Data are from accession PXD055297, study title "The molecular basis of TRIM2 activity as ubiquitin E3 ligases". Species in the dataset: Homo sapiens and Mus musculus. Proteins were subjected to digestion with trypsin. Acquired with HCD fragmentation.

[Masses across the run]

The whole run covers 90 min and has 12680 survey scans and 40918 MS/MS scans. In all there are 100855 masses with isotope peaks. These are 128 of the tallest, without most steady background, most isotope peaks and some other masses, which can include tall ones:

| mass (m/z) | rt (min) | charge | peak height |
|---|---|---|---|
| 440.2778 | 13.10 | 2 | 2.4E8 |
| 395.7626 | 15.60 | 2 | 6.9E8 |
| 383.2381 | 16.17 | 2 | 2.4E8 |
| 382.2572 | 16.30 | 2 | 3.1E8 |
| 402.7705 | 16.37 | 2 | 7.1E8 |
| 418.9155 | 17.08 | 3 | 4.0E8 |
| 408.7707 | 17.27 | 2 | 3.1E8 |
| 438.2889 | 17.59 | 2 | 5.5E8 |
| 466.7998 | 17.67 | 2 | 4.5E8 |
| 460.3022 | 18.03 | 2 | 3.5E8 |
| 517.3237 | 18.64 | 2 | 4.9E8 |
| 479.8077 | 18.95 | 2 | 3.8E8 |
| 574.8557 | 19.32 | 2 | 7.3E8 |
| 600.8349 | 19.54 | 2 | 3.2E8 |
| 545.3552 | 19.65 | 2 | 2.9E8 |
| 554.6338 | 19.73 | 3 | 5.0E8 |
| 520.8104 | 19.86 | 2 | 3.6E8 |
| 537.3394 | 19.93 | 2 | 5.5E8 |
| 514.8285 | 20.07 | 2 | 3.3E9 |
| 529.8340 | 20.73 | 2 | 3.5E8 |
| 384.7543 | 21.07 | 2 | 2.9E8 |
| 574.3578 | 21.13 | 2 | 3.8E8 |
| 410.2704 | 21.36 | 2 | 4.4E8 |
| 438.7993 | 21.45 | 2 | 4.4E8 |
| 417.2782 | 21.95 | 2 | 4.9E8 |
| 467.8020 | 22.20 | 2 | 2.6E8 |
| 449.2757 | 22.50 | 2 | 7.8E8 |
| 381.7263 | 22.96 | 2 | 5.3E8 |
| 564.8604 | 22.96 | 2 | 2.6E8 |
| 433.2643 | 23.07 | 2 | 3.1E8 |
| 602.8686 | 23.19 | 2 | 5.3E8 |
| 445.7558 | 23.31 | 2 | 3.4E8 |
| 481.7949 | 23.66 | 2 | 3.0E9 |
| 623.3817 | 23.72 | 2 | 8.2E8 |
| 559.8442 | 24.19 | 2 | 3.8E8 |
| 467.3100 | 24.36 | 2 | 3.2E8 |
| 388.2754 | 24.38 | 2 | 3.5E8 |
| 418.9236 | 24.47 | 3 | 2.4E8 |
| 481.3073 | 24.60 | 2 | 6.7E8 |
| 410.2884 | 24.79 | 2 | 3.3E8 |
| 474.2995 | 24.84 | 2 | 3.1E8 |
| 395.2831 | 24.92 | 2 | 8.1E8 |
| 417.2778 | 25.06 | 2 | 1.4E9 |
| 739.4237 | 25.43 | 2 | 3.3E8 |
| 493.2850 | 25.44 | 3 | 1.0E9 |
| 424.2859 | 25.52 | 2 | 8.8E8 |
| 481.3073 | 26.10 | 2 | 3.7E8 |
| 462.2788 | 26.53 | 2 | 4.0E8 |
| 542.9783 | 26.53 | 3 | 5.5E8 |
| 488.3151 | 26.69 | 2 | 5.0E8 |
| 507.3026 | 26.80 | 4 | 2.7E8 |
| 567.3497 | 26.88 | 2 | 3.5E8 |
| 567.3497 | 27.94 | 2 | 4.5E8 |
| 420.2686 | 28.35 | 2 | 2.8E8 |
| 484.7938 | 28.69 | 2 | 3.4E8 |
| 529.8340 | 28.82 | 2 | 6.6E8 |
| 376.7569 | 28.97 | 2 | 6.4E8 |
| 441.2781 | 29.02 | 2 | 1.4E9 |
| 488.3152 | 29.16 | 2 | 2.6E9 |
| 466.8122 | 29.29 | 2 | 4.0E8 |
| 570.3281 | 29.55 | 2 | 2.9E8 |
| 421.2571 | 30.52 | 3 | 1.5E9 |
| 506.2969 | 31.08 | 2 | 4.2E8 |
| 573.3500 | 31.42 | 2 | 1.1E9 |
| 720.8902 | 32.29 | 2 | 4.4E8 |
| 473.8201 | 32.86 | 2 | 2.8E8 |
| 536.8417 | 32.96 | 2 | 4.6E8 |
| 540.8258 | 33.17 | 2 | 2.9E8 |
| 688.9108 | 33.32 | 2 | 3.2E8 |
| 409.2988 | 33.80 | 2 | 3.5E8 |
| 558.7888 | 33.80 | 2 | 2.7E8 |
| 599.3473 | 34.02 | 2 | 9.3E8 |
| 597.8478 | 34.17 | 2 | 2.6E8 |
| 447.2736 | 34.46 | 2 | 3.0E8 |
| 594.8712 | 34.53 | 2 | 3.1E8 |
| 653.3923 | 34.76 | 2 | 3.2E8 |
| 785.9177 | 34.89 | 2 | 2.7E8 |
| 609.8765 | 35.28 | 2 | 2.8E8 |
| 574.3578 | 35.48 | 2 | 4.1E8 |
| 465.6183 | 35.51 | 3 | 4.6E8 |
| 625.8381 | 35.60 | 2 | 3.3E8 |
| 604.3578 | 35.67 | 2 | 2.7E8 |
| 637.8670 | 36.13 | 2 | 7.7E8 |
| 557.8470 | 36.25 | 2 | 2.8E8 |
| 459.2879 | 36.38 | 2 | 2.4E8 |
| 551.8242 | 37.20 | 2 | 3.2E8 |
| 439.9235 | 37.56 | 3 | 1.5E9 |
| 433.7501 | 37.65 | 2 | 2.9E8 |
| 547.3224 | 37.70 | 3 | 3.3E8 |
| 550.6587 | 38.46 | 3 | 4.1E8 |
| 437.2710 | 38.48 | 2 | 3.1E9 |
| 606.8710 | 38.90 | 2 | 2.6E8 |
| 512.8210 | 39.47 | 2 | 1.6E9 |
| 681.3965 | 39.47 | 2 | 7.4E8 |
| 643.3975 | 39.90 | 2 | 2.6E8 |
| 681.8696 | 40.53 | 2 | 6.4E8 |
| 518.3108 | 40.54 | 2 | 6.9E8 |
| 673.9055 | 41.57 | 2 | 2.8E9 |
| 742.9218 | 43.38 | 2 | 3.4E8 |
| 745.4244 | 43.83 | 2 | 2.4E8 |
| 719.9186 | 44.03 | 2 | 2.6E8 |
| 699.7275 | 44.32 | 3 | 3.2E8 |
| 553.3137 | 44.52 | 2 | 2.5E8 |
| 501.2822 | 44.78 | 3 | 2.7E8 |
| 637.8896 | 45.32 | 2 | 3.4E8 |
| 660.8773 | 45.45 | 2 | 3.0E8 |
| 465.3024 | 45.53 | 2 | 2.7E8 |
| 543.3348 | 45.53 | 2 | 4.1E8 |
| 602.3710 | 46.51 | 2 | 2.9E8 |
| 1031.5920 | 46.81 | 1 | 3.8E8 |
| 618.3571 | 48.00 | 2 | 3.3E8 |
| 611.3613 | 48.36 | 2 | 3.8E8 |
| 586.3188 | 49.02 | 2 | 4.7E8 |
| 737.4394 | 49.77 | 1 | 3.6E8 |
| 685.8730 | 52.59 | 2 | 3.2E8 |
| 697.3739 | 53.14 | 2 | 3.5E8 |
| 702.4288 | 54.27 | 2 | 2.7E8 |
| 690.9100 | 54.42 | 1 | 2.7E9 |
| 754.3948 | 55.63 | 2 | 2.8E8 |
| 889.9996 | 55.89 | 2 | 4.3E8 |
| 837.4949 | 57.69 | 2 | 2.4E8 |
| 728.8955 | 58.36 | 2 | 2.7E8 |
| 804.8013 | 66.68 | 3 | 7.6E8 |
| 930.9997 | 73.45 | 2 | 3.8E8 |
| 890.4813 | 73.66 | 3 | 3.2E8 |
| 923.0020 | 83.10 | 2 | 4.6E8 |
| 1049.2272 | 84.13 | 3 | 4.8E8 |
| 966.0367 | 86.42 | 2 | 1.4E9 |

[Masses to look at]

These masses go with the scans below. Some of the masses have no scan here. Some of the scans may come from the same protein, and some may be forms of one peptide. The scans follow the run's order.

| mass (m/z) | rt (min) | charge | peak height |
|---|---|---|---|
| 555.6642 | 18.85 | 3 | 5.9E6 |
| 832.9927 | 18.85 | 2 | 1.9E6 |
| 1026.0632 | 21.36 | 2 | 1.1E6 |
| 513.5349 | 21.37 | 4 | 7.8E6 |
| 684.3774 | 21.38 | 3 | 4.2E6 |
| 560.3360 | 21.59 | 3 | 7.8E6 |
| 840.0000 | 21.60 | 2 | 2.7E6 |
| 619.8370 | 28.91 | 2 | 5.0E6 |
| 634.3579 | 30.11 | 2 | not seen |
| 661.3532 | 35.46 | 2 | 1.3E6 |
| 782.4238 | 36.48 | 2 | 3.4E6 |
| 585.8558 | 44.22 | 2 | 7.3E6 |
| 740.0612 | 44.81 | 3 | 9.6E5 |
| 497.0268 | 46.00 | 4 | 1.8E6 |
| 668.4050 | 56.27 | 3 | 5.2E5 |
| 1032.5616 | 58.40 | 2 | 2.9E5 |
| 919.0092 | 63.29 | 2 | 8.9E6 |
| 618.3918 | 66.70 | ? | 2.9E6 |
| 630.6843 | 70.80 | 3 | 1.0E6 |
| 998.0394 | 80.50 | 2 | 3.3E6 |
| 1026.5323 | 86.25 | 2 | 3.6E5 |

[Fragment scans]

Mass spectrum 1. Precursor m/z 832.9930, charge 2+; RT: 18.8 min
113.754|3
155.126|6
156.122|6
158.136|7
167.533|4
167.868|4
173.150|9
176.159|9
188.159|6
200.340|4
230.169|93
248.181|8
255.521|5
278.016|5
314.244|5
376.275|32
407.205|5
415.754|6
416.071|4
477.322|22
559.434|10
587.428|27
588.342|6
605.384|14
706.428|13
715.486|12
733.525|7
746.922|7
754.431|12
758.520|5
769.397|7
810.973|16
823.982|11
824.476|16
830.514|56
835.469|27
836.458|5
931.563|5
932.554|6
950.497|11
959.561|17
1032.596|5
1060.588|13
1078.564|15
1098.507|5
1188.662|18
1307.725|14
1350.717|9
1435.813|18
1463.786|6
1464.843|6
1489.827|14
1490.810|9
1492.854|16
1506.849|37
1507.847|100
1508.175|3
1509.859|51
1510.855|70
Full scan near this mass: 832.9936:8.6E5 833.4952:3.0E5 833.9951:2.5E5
Peptide: [+229.1629]-K[+229.1629]QDETQTK[+229.1629] 99%
From: Catenin alpha-1 (Ctnna1, P26231)
Matched peaks:
230.169 → cleaved tag
376.275 → y1
477.322 → y2
559.434 → a1
587.428 → b1
605.384 → y3
706.428 → y4
715.486 → b2
823.982 → p-H2O^2
824.476 → p-NH3^2
830.514 → b3
835.469 → y5
931.563 → a4
950.497 → y6
959.561 → b4
1078.564 → y7
1188.662 → b6

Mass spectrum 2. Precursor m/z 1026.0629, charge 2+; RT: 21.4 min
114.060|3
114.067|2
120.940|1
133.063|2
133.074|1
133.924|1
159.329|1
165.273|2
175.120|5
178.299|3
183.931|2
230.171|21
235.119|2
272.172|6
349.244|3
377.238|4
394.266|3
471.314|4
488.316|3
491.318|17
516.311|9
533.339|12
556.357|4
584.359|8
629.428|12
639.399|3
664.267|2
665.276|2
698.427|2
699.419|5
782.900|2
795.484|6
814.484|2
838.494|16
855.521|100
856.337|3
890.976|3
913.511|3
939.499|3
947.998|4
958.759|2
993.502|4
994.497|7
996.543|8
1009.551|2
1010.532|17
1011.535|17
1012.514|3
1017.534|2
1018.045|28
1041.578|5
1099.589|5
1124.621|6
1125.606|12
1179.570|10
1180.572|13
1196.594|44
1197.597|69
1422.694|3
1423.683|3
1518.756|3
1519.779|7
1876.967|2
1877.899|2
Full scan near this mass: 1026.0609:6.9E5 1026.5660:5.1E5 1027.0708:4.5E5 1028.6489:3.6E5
Peptide: [+229.1629]-FRPHQDADPEK[+229.1629]PR 99%
From: Cell surface hyaluronidase (Cemip2, Q5FWI3)
Matched peaks:
175.120 → y1
230.171 → cleaved tag
235.119 → int PH
272.172 → y2
349.244 → a1
377.238 → b1
516.311 → b2-NH3
533.339 → b2
584.359 → int PEK[+229.1629]
629.428 → y3
664.267 → int PHQDAD
838.494 → y5-NH3
855.521 → y5
993.502 → b6-NH3
1010.532 → b6
1011.535 → b6 M+1
1017.534 → p-NH3^2
1041.578 → y7
1179.570 → b8-NH3
1180.572 → b8-NH3 M+1
1196.594 → b8
1422.694 → b10

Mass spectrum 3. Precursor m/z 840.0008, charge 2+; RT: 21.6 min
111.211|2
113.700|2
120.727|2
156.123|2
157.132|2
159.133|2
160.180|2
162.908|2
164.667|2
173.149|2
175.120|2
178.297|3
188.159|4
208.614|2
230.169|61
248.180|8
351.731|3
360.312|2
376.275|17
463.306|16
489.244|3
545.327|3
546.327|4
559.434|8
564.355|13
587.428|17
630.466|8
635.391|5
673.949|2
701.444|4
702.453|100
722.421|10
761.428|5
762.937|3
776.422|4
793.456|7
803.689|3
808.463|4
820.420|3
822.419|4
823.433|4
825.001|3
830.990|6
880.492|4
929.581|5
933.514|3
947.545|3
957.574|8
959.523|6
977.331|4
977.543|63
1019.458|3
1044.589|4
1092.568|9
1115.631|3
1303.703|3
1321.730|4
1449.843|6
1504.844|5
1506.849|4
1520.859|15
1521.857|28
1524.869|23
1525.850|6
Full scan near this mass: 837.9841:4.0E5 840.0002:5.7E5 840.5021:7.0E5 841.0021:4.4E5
Peptide: [+229.1629]-K[+229.1629]DPSASATSK[+229.1629] 99%
From: Matrin-3 (Matr3, Q8K310)
Matched peaks:
230.169 → cleaved tag
376.275 → y1
463.306 → y2
559.434 → a1
564.355 → y3
587.428 → b1
635.391 → y4
702.453 → b2
722.421 → y5
776.422 → y6-NH3
793.456 → y6
830.990 → p-H2O^2
880.492 → y7
929.581 → a5
957.574 → b5
959.523 → y8-H2O
977.543 → y8
1092.568 → y9
1115.631 → b7
1303.703 → b9

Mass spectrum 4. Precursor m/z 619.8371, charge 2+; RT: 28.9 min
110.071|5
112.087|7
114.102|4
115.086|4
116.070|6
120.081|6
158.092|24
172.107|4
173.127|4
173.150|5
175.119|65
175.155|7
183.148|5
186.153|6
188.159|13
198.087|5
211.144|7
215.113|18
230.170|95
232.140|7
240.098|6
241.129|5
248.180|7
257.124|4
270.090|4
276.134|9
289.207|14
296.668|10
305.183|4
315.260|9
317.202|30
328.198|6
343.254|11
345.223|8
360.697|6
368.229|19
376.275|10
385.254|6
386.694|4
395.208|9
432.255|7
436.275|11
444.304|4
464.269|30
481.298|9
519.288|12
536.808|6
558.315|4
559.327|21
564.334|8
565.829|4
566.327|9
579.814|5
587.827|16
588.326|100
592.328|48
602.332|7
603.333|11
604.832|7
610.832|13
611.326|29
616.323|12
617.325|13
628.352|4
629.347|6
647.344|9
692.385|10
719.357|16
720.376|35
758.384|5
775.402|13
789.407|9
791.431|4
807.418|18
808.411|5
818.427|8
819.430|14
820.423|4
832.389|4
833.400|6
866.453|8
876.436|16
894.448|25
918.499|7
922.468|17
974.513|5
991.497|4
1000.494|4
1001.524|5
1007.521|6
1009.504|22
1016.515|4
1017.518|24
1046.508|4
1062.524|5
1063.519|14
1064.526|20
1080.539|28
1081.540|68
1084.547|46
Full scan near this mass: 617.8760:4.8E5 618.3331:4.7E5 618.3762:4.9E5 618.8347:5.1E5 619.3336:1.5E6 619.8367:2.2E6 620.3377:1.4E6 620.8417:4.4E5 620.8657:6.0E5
Peptide: [+229.1629]-SFQQSSLGR 99%
From: Matrin-3 (Matr3, Q8K310)
Matched peaks:
112.087 → imm. R-NH3
120.081 → imm. F
158.092 → y1-NH3
175.119 → y1
215.113 → y2-NH3
230.170 → cleaved tag
232.140 → y2
289.207 → a1
317.202 → b1
328.198 → y3-NH3
345.223 → y3
432.255 → y4
436.275 → a2
464.269 → b2
519.288 → y5
564.334 → a3
592.328 → b3
610.832 → p-H2O^2
611.326 → p-NH3^2
647.344 → y6
758.384 → y7-NH3
775.402 → y7
789.407 → b5-H2O
807.418 → b5
866.453 → a6
876.436 → b6-H2O
894.448 → b6
922.468 → y8

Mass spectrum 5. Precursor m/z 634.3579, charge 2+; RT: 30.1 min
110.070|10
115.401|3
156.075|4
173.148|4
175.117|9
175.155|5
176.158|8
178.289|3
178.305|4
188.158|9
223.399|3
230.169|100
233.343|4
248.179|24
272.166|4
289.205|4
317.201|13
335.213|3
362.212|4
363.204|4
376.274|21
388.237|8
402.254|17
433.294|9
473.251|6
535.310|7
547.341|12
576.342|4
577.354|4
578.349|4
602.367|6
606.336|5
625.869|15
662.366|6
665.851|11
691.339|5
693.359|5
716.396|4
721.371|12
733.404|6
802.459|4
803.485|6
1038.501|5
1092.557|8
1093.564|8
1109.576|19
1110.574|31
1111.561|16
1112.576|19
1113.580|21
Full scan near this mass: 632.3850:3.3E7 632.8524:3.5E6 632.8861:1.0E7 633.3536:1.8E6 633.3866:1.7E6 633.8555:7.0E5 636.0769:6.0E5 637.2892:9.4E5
Peptide: [+229.1629]-SAFADNGK[+229.1629] 99%
From: Cell surface hyaluronidase (Cemip2, Q5FWI3)
Matched peaks:
230.169 → cleaved tag
289.205 → a1
317.201 → b1
376.274 → y1
388.237 → b2
433.294 → y2
535.310 → b3
547.341 → y3
578.349 → a4
606.336 → b4
662.366 → y4
721.371 → b5
733.404 → y5

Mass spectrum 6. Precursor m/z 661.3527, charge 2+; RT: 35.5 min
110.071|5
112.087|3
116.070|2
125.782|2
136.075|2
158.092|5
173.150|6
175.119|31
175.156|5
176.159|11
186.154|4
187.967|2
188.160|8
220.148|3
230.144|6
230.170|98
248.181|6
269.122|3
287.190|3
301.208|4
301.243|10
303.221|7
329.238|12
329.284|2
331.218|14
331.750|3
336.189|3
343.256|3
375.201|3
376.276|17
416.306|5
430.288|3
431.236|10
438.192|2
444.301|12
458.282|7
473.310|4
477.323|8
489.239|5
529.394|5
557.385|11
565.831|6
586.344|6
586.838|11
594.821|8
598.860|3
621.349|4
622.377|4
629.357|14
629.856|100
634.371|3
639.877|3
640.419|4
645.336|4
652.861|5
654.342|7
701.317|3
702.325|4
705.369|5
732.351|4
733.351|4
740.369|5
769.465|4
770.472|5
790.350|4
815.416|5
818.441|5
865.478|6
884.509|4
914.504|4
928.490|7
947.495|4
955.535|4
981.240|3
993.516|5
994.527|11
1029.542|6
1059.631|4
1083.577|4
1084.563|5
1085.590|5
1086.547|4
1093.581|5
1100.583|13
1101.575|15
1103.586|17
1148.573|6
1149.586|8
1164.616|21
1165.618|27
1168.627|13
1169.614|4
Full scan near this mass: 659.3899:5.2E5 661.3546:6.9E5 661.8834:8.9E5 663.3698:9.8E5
Peptide: [+229.1629]-TLLM[+15.9949]ENAER 90%
From: Integrator complex subunit 13 (IntS13, Q8QZV7)
Matched peaks:
112.087 → imm. R-NH3
158.092 → y1-NH3
175.119 → y1
230.170 → cleaved tag
303.221 → a1
331.218 → b1
375.201 → y3
416.306 → a2
444.301 → b2
489.239 → y4
529.394 → a3
557.385 → b3
629.357 → p-CH4SO^2
640.419 → b4-CH4SO
701.317 → y6-CH4SO
769.465 → b5-CH4SO

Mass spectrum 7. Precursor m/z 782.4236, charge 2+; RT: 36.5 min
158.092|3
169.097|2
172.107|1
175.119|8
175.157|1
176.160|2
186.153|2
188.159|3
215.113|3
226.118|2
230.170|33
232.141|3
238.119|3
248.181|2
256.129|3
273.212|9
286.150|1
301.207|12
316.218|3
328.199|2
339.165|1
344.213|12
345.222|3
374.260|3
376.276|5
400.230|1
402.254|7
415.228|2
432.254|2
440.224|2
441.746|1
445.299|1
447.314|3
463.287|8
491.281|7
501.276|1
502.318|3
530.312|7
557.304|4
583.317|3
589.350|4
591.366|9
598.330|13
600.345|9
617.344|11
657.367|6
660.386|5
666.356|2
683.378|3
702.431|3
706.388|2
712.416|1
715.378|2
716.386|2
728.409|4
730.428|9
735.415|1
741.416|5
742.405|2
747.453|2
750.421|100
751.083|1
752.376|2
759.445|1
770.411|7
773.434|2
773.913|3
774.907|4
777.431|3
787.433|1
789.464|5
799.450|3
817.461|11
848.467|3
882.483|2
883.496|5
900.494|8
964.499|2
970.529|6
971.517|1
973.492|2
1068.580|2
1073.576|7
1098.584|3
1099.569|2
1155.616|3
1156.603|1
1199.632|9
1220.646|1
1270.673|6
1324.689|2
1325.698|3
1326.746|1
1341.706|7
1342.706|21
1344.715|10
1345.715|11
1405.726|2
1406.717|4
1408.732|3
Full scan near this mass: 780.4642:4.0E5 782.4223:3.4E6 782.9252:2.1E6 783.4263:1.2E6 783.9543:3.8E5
Peptide: [+229.1629]-ATQSLSM[+15.9949]PASLGR 99%
From: Matrin-3 (Matr3, Q8K310)
Matched peaks:
158.092 → y1-NH3
175.119 → y1
215.113 → y2-NH3
230.170 → cleaved tag
232.141 → y2
238.119 → int PAS-H2O
256.129 → int PAS
273.212 → a1
301.207 → b1
328.199 → y3-NH3
345.222 → y3
374.260 → a2
402.254 → b2
415.228 → y4-NH3
432.254 → y4
502.318 → a3
530.312 → b3
583.317 → y6-NH3
589.350 → a4
600.345 → y6
617.344 → b4
683.378 → y7-CH4SO
702.431 → a5
712.416 → b5-H2O
730.428 → b5
750.421 → p-CH4SO^2
770.411 → y8-CH4SO
773.913 → p-NH3^2
789.464 → a6
799.450 → b6-H2O
817.461 → b6
883.496 → y9-CH4SO
900.494 → b7-CH4SO
964.499 → b7
970.529 → y10-CH4SO
1068.580 → b9-CH4SO
1098.584 → y11-CH4SO
1155.616 → b10-CH4SO
1199.632 → y12-CH4SO

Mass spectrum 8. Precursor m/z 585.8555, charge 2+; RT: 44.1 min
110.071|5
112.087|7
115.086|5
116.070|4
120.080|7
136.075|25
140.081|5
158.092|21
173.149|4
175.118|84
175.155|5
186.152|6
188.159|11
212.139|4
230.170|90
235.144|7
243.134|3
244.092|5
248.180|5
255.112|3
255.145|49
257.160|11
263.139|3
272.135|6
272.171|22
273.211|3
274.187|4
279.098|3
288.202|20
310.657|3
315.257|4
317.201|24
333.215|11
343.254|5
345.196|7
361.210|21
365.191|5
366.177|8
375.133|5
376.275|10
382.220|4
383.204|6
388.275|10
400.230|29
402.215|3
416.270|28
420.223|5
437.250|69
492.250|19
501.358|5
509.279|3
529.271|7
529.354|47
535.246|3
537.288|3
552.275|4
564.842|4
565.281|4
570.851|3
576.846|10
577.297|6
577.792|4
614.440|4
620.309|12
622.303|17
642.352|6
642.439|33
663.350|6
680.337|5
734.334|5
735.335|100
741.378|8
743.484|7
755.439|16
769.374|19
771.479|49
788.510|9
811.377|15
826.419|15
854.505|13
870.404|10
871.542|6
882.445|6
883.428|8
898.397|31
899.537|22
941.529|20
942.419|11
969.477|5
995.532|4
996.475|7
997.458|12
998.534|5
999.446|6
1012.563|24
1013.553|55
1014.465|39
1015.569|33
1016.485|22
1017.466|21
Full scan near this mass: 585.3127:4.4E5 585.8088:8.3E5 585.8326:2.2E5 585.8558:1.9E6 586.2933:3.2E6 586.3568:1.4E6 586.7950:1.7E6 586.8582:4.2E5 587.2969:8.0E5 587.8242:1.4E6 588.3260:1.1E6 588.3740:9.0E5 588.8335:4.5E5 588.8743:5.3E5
Peptide: [+229.1629]-SVLLEQPR 99%
From: Integrator complex subunit 13 (IntS13, Q8QZV7)
Matched peaks:
112.087 → imm. R-NH3
158.092 → y1-NH3
175.118 → y1
230.170 → cleaved tag
255.145 → y2-NH3
272.171 → y2
317.201 → b1
382.220 → y3-H2O
383.204 → y3-NH3
388.275 → a2
400.230 → y3
416.270 → b2
501.358 → a3
529.271 → y4
529.354 → b3
576.846 → p-H2O^2
614.440 → a4
642.352 → y5
642.439 → b4
743.484 → a5
755.439 → y6
771.479 → b5
854.505 → y7
871.542 → a6
899.537 → b6

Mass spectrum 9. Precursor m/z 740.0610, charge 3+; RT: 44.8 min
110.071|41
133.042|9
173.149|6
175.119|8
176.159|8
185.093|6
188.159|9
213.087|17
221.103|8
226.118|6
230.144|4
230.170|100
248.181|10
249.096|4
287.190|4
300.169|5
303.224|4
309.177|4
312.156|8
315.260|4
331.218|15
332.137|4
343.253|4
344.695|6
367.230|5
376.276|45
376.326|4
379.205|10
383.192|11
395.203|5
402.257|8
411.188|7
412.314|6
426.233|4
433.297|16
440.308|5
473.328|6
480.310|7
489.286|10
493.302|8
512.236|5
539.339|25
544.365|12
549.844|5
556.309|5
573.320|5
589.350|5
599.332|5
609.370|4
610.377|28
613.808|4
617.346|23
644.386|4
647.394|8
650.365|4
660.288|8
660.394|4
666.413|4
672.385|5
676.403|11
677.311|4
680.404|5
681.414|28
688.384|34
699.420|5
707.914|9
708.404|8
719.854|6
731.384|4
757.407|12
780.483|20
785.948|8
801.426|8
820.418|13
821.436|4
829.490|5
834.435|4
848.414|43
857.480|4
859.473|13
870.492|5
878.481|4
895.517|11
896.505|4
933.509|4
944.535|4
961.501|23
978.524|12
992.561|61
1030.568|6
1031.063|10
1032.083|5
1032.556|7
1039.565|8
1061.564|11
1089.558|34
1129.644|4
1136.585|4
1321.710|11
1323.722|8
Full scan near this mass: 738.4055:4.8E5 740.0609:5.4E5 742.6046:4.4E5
Peptide: [+229.1629]-TASQAC[+57.0215]LQHPDVAAYK[+229.1629] 99%
From: Catenin alpha-1 (Ctnna1, P26231)
Matched peaks:
110.071 → imm. H
133.042 → imm. C(cam)
185.093 → int PD-CO
213.087 → int PD
230.170 → cleaved tag
303.224 → a1
312.156 → int PDV
331.218 → b1
376.276 → y1
383.192 → int PDVA
402.257 → b2
489.286 → b3
539.339 → y2
556.309 → y8-H2O^2
589.350 → a4
599.332 → b4-H2O
610.377 → y3
613.808 → b9^2
617.346 → b4
681.414 → y4
688.384 → b5
719.854 → b11^2
780.483 → y5
801.426 → y12^2
820.418 → a6
848.414 → b6
878.481 → y6-NH3
895.517 → y6
933.509 → a7
961.501 → b7
992.561 → y7
1061.564 → a8
1089.558 → b8

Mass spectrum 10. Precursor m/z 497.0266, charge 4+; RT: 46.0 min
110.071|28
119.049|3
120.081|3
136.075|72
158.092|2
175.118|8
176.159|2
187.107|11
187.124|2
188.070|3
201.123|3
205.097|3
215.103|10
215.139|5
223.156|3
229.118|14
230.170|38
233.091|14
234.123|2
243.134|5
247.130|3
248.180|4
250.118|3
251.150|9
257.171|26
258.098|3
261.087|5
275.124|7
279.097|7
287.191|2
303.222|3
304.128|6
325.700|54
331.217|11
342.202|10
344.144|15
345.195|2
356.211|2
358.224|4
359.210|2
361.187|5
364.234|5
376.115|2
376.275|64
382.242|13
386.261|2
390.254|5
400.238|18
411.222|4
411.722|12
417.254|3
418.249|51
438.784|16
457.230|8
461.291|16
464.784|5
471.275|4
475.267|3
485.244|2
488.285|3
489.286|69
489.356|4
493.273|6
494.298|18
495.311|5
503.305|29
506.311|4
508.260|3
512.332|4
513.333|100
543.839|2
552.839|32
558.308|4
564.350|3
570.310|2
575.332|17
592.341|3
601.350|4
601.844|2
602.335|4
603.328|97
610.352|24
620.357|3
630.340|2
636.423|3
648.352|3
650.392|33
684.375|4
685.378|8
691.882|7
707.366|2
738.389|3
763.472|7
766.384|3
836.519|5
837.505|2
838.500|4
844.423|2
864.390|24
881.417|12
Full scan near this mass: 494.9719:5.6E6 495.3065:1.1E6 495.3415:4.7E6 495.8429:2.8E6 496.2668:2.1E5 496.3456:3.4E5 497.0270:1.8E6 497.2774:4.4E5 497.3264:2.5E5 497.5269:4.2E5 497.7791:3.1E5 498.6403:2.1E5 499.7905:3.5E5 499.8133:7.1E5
Peptide: [+229.1629]-TSANYDVELLHHK[+229.1629] 99%
From: Integrator complex subunit 13 (IntS13, Q8QZV7)
Matched peaks:
110.071 → imm. H
136.075 → imm. Y
187.107 → int DV-CO
201.123 → int VE-CO
215.103 → int DV
215.139 → int EL-CO
223.156 → int LH-CO
229.118 → int VE
230.170 → cleaved tag
243.134 → int EL
247.130 → int HH-CO
251.150 → int LH
257.171 → y2^2
275.124 → int HH
279.097 → int YD
303.222 → a1
325.700 → y3^2
331.217 → b1
342.202 → int VEL
344.144 → int DVE
364.234 → int LLH
376.275 → y1
382.242 → y4^2
390.254 → a2
400.238 → b2-H2O
418.249 → b2
438.784 → y5^2
457.230 → int DVEL
461.291 → a3
471.275 → b3-H2O
489.286 → b3
493.273 → int ELLH
494.298 → y6-H2O^2
503.305 → y6^2
513.333 → y2
543.839 → y7-H2O^2
552.839 → y7^2
575.332 → a4
601.350 → y8-H2O^2
601.844 → y8-NH3^2
603.328 → b4
610.352 → y8^2
650.392 → y3
691.882 → y9^2
763.472 → y4
766.384 → b5
864.390 → b6-NH3
881.417 → b6

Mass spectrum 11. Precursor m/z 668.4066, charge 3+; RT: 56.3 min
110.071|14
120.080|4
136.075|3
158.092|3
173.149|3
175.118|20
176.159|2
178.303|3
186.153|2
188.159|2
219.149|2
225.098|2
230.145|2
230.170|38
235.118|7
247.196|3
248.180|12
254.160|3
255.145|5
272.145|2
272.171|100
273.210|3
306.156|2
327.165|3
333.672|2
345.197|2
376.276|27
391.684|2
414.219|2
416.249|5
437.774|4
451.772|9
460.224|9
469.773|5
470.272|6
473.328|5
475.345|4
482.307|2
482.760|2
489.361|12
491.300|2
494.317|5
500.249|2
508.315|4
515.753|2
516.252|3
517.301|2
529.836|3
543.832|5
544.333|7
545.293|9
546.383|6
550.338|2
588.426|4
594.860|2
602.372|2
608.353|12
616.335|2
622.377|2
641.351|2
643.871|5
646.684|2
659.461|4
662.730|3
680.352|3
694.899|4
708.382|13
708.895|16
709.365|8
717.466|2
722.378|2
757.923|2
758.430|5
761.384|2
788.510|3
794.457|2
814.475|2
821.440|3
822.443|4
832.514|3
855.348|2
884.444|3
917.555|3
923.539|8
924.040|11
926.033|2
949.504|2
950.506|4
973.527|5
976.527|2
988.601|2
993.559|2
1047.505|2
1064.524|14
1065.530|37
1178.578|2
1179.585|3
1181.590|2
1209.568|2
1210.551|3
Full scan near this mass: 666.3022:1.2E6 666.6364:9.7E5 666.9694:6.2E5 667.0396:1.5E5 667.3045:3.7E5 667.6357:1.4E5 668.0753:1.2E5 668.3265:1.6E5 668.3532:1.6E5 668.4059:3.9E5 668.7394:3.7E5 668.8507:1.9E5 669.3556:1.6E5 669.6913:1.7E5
Peptide: [+229.1629]-GK[+229.1629]EELAEAEVIK[+229.1629] 99%
From: Integrator complex subunit 13 (IntS13, Q8QZV7)
Matched peaks:
230.170 → cleaved tag
376.276 → y1
451.772 → b4^2
489.361 → y2
508.315 → b5^2
543.832 → b6^2
544.333 → b6^2 M+1
588.426 → y3
608.353 → b7^2
643.871 → b8^2
662.730 → p-NH3^3
708.382 → b9^2
717.466 → y4
757.923 → b10^2
788.510 → y5
814.475 → b11^2
917.555 → y6
988.601 → y7

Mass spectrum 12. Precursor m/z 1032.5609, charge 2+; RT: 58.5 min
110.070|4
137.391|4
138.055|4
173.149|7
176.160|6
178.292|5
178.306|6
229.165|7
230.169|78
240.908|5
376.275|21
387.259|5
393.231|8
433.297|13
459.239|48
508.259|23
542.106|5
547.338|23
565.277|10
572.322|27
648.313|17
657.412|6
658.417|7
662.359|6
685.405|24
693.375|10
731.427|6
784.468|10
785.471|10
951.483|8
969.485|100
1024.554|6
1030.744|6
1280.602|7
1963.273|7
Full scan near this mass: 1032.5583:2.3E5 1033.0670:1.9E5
Relative to scan 5, the neutral mass is about 796.41 Da heavier. Shared peaks include that scan's y1, y2, y3 and y4.
Peptide: [+229.1629]-GGDIIVQNSAFADNGK[+229.1629] 99%
From: Cell surface hyaluronidase (Cemip2, Q5FWI3)
Matched peaks:
230.169 → cleaved tag
376.275 → y1
433.297 → y2
459.239 → b3
547.338 → y3
572.322 → b4
657.412 → a5
662.359 → y4
685.405 → b5
784.468 → b6
785.471 → b6 M+1

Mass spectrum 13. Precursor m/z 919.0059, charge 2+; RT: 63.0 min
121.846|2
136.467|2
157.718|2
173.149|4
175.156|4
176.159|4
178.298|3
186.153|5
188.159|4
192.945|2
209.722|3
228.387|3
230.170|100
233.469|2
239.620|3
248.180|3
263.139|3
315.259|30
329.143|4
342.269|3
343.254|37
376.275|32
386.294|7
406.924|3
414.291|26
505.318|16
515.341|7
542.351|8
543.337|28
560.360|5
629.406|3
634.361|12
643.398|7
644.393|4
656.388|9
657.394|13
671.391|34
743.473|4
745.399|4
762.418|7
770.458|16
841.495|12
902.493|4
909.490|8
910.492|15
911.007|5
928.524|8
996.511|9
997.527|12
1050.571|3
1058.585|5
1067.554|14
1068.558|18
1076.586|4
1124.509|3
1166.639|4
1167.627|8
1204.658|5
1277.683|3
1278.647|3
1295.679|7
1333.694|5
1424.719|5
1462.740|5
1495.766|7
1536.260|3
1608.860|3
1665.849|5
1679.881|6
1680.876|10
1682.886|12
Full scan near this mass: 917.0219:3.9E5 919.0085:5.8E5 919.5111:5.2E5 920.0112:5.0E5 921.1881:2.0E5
Peptide: [+229.1629]-IAEQVASFQEEK[+229.1629] 99%
From: Catenin alpha-1 (Ctnna1, P26231)
Matched peaks:
230.170 → cleaved tag
315.259 → a1
329.143 → int AEQ
343.254 → b1
376.275 → y1
386.294 → a2
414.291 → b2
505.318 → y2
515.341 → a3
543.337 → b3
634.361 → y3
643.398 → a4
671.391 → b4
745.399 → y4-NH3
762.418 → y4
770.458 → b5
841.495 → b6
909.490 → y5
910.492 → p-NH3^2
928.524 → b7
996.511 → y6
1067.554 → y7
1068.558 → y7 M+1

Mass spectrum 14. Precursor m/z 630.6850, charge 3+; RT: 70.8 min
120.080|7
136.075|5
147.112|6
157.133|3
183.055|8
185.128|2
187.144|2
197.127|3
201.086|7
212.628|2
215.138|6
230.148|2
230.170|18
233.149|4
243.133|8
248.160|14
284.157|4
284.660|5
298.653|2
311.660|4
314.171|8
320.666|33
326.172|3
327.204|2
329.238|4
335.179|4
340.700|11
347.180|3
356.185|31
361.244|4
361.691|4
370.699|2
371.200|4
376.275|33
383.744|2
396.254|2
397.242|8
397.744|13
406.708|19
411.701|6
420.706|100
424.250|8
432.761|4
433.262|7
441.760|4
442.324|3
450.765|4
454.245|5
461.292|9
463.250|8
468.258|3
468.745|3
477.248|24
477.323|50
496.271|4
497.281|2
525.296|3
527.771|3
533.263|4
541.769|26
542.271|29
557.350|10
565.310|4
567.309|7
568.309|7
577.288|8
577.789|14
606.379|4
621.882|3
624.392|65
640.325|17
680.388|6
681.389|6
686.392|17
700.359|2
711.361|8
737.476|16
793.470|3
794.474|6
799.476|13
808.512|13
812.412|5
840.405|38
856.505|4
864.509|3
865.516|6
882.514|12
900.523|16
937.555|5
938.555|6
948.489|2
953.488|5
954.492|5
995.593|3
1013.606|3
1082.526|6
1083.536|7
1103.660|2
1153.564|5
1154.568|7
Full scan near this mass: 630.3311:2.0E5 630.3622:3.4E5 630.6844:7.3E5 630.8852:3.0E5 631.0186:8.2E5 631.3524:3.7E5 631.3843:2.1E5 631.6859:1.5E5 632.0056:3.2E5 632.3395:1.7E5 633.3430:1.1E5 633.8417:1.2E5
Peptide: [+229.1629]-GHTDAEIEAIFTK[+229.1629] 99%
From: Polycystin-2 (Pkd2, O35245)
Matched peaks:
120.080 → imm. F
157.133 → int AI-CO
185.128 → int AI
201.086 → int AE
212.628 → b2^2
215.138 → int EI-CO
230.170 → cleaved tag
243.133 → int EI
311.660 → b4-H2O^2
314.171 → int AEI
320.666 → b4^2
347.180 → b5-H2O^2
356.185 → b5^2
376.275 → y1
396.254 → a2
411.701 → b6-H2O^2
420.706 → b6^2
424.250 → b2
477.248 → b7^2
477.323 → y2
525.296 → b3
541.769 → b8^2
542.271 → b8^2 M+1
577.288 → b9^2
606.379 → y3-H2O
624.392 → y3
640.325 → b4
711.361 → b5
737.476 → y4
808.512 → y5
812.412 → a6
840.405 → b6
937.555 → y6
938.555 → y6 M+1
953.488 → b7
954.492 → b7 M+1
1082.526 → b8
1083.536 → b8 M+1
1153.564 → b9

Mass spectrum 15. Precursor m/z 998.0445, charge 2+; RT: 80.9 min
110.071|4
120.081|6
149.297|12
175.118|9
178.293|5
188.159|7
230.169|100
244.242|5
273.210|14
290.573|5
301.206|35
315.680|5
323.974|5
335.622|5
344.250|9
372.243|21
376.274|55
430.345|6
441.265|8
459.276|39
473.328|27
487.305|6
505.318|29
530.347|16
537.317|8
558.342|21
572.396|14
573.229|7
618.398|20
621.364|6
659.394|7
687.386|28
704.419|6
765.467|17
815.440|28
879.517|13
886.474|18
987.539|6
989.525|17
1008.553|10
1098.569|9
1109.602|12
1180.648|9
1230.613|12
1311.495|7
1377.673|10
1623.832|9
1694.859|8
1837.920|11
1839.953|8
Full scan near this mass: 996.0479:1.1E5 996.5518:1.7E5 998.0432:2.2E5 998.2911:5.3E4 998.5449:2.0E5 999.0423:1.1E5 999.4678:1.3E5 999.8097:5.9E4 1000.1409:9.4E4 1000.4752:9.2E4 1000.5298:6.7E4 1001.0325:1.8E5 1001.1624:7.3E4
Peptide: [+229.1629]-AASVEQATENFLEK[+229.1629] 99%
From: Catenin alpha-1 (Ctnna1, P26231)
Matched peaks:
120.081 → imm. F
230.169 → cleaved tag
273.210 → a1
301.206 → b1
344.250 → a2
372.243 → b2
376.274 → y1
441.265 → b3-H2O
459.276 → b3
487.305 → y2-H2O
505.318 → y2
530.347 → a4
558.342 → b4
618.398 → y3
659.394 → a5
687.386 → b5
765.467 → y4
815.440 → b6
879.517 → y5
886.474 → b7
987.539 → b8
989.525 → p-NH3^2
1008.553 → y6
1098.569 → b9-H2O
1109.602 → y7
1180.648 → y8
1230.613 → b10
1377.673 → b11
1623.832 → y12
1694.859 → y13

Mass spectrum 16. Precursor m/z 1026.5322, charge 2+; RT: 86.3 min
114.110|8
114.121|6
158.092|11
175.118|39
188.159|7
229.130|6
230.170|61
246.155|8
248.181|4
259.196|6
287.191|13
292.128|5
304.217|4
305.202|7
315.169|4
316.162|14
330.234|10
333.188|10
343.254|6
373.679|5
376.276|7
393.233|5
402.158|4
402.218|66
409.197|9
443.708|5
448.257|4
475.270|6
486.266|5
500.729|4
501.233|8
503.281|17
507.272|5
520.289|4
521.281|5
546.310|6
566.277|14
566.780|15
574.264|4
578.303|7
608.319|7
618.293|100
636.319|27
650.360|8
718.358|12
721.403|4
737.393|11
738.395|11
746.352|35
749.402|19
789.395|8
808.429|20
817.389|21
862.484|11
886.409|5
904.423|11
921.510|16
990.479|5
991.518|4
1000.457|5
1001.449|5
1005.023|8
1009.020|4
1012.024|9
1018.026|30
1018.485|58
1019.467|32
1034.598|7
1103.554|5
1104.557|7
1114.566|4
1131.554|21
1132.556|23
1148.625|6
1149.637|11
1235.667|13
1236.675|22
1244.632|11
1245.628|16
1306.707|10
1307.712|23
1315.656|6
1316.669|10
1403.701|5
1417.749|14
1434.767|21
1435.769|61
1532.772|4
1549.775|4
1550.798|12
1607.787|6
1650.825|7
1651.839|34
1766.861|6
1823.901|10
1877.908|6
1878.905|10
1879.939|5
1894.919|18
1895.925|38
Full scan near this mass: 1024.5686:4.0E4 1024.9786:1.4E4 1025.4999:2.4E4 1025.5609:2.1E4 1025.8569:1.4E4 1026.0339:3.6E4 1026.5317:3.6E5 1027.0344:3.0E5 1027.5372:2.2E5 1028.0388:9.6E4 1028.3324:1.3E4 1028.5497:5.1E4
Peptide: [+229.1629]-GDTDQASNILASFGLSAR 99%
From: Matrin-3 (Matr3, Q8K310)
Matched peaks:
158.092 → y1-NH3
175.118 → y1
229.130 → y2-NH3
230.170 → cleaved tag
246.155 → y2
259.196 → a1
287.191 → b1
292.128 → int SFG
316.162 → y3-NH3
333.188 → y3
402.158 → int DQAS
402.218 → b2
475.270 → a3
486.266 → y5-NH3
618.293 → b4
650.360 → y6
718.358 → a5
737.393 → y7
746.352 → b5
789.395 → a6
808.429 → y8
817.389 → b6
886.409 → b7-H2O
904.423 → b7
921.510 → y9
1000.457 → b8-H2O
1018.026 → p-NH3^2
1034.598 → y10
1103.554 → a9
1104.557 → a9 M+1
1131.554 → b9
1132.556 → b9 M+1
1148.625 → y11
1235.667 → y12
1244.632 → b10
1245.628 → b10 M+1
1306.707 → y13
1315.656 → b11
1417.749 → y14-NH3
1434.767 → y14
1549.775 → b13
1650.825 → y16

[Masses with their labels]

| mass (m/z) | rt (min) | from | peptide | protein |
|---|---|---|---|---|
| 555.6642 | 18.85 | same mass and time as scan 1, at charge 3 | [+229.1629]-K[+229.1629]QDETQTK[+229.1629] | Ctnna1 |
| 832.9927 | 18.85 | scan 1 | [+229.1629]-K[+229.1629]QDETQTK[+229.1629] | Ctnna1 |
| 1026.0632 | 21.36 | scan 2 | [+229.1629]-FRPHQDADPEK[+229.1629]PR | Cemip2 |
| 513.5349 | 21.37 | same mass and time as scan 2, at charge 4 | [+229.1629]-FRPHQDADPEK[+229.1629]PR | Cemip2 |
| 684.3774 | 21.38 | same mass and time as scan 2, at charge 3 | [+229.1629]-FRPHQDADPEK[+229.1629]PR | Cemip2 |
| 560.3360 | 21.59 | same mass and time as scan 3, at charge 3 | [+229.1629]-K[+229.1629]DPSASATSK[+229.1629] | Matr3 |
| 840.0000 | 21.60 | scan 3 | [+229.1629]-K[+229.1629]DPSASATSK[+229.1629] | Matr3 |
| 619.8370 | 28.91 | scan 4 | [+229.1629]-SFQQSSLGR | Matr3 |
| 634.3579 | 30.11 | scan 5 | [+229.1629]-SAFADNGK[+229.1629] | Cemip2 |
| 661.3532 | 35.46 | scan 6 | [+229.1629]-TLLM[+15.9949]ENAER | IntS13 |
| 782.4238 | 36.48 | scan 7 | [+229.1629]-ATQSLSM[+15.9949]PASLGR | Matr3 |
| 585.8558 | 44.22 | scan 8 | [+229.1629]-SVLLEQPR | IntS13 |
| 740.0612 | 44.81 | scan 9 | [+229.1629]-TASQAC[+57.0215]LQHPDVAAYK[+229.1629] | Ctnna1 |
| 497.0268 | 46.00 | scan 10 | [+229.1629]-TSANYDVELLHHK[+229.1629] | IntS13 |
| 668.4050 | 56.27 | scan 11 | [+229.1629]-GK[+229.1629]EELAEAEVIK[+229.1629] | IntS13 |
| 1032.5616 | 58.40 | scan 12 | [+229.1629]-GGDIIVQNSAFADNGK[+229.1629] | Cemip2 |
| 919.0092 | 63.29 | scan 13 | [+229.1629]-IAEQVASFQEEK[+229.1629] | Ctnna1 |
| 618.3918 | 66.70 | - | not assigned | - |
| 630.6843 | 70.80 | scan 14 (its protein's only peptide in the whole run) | [+229.1629]-GHTDAEIEAIFTK[+229.1629] | Pkd2 (rests on one peptide) |
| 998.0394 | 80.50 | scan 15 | [+229.1629]-AASVEQATENFLEK[+229.1629] | Ctnna1 |
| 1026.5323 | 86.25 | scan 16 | [+229.1629]-GDTDQASNILASFGLSAR | Matr3 |

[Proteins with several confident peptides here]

- Scans 1, 9, 13 and 15: 4 peptides of Catenin alpha-1 (Ctnna1, P26231). These scans cover residues 62-75, 223-238, 684-695 and 874-881 of its 906 residues.
- Scans 2, 5 and 12: 3 peptides of Cell surface hyaluronidase (Cemip2, Q5FWI3). These scans cover residues 757-769 and 791-806 of its 1383 residues.
- Scans 3, 4, 7 and 16: 4 peptides of Matrin-3 (Matr3, Q8K310). These scans cover residues 4-12, 32-44, 103-120 and 701-710 of its 846 residues.
- Scans 6, 8, 10 and 11: 4 peptides of Integrator complex subunit 13 (IntS13, Q8QZV7). These scans cover residues 145-153, 275-287, 359-366 and 610-621 of its 732 residues.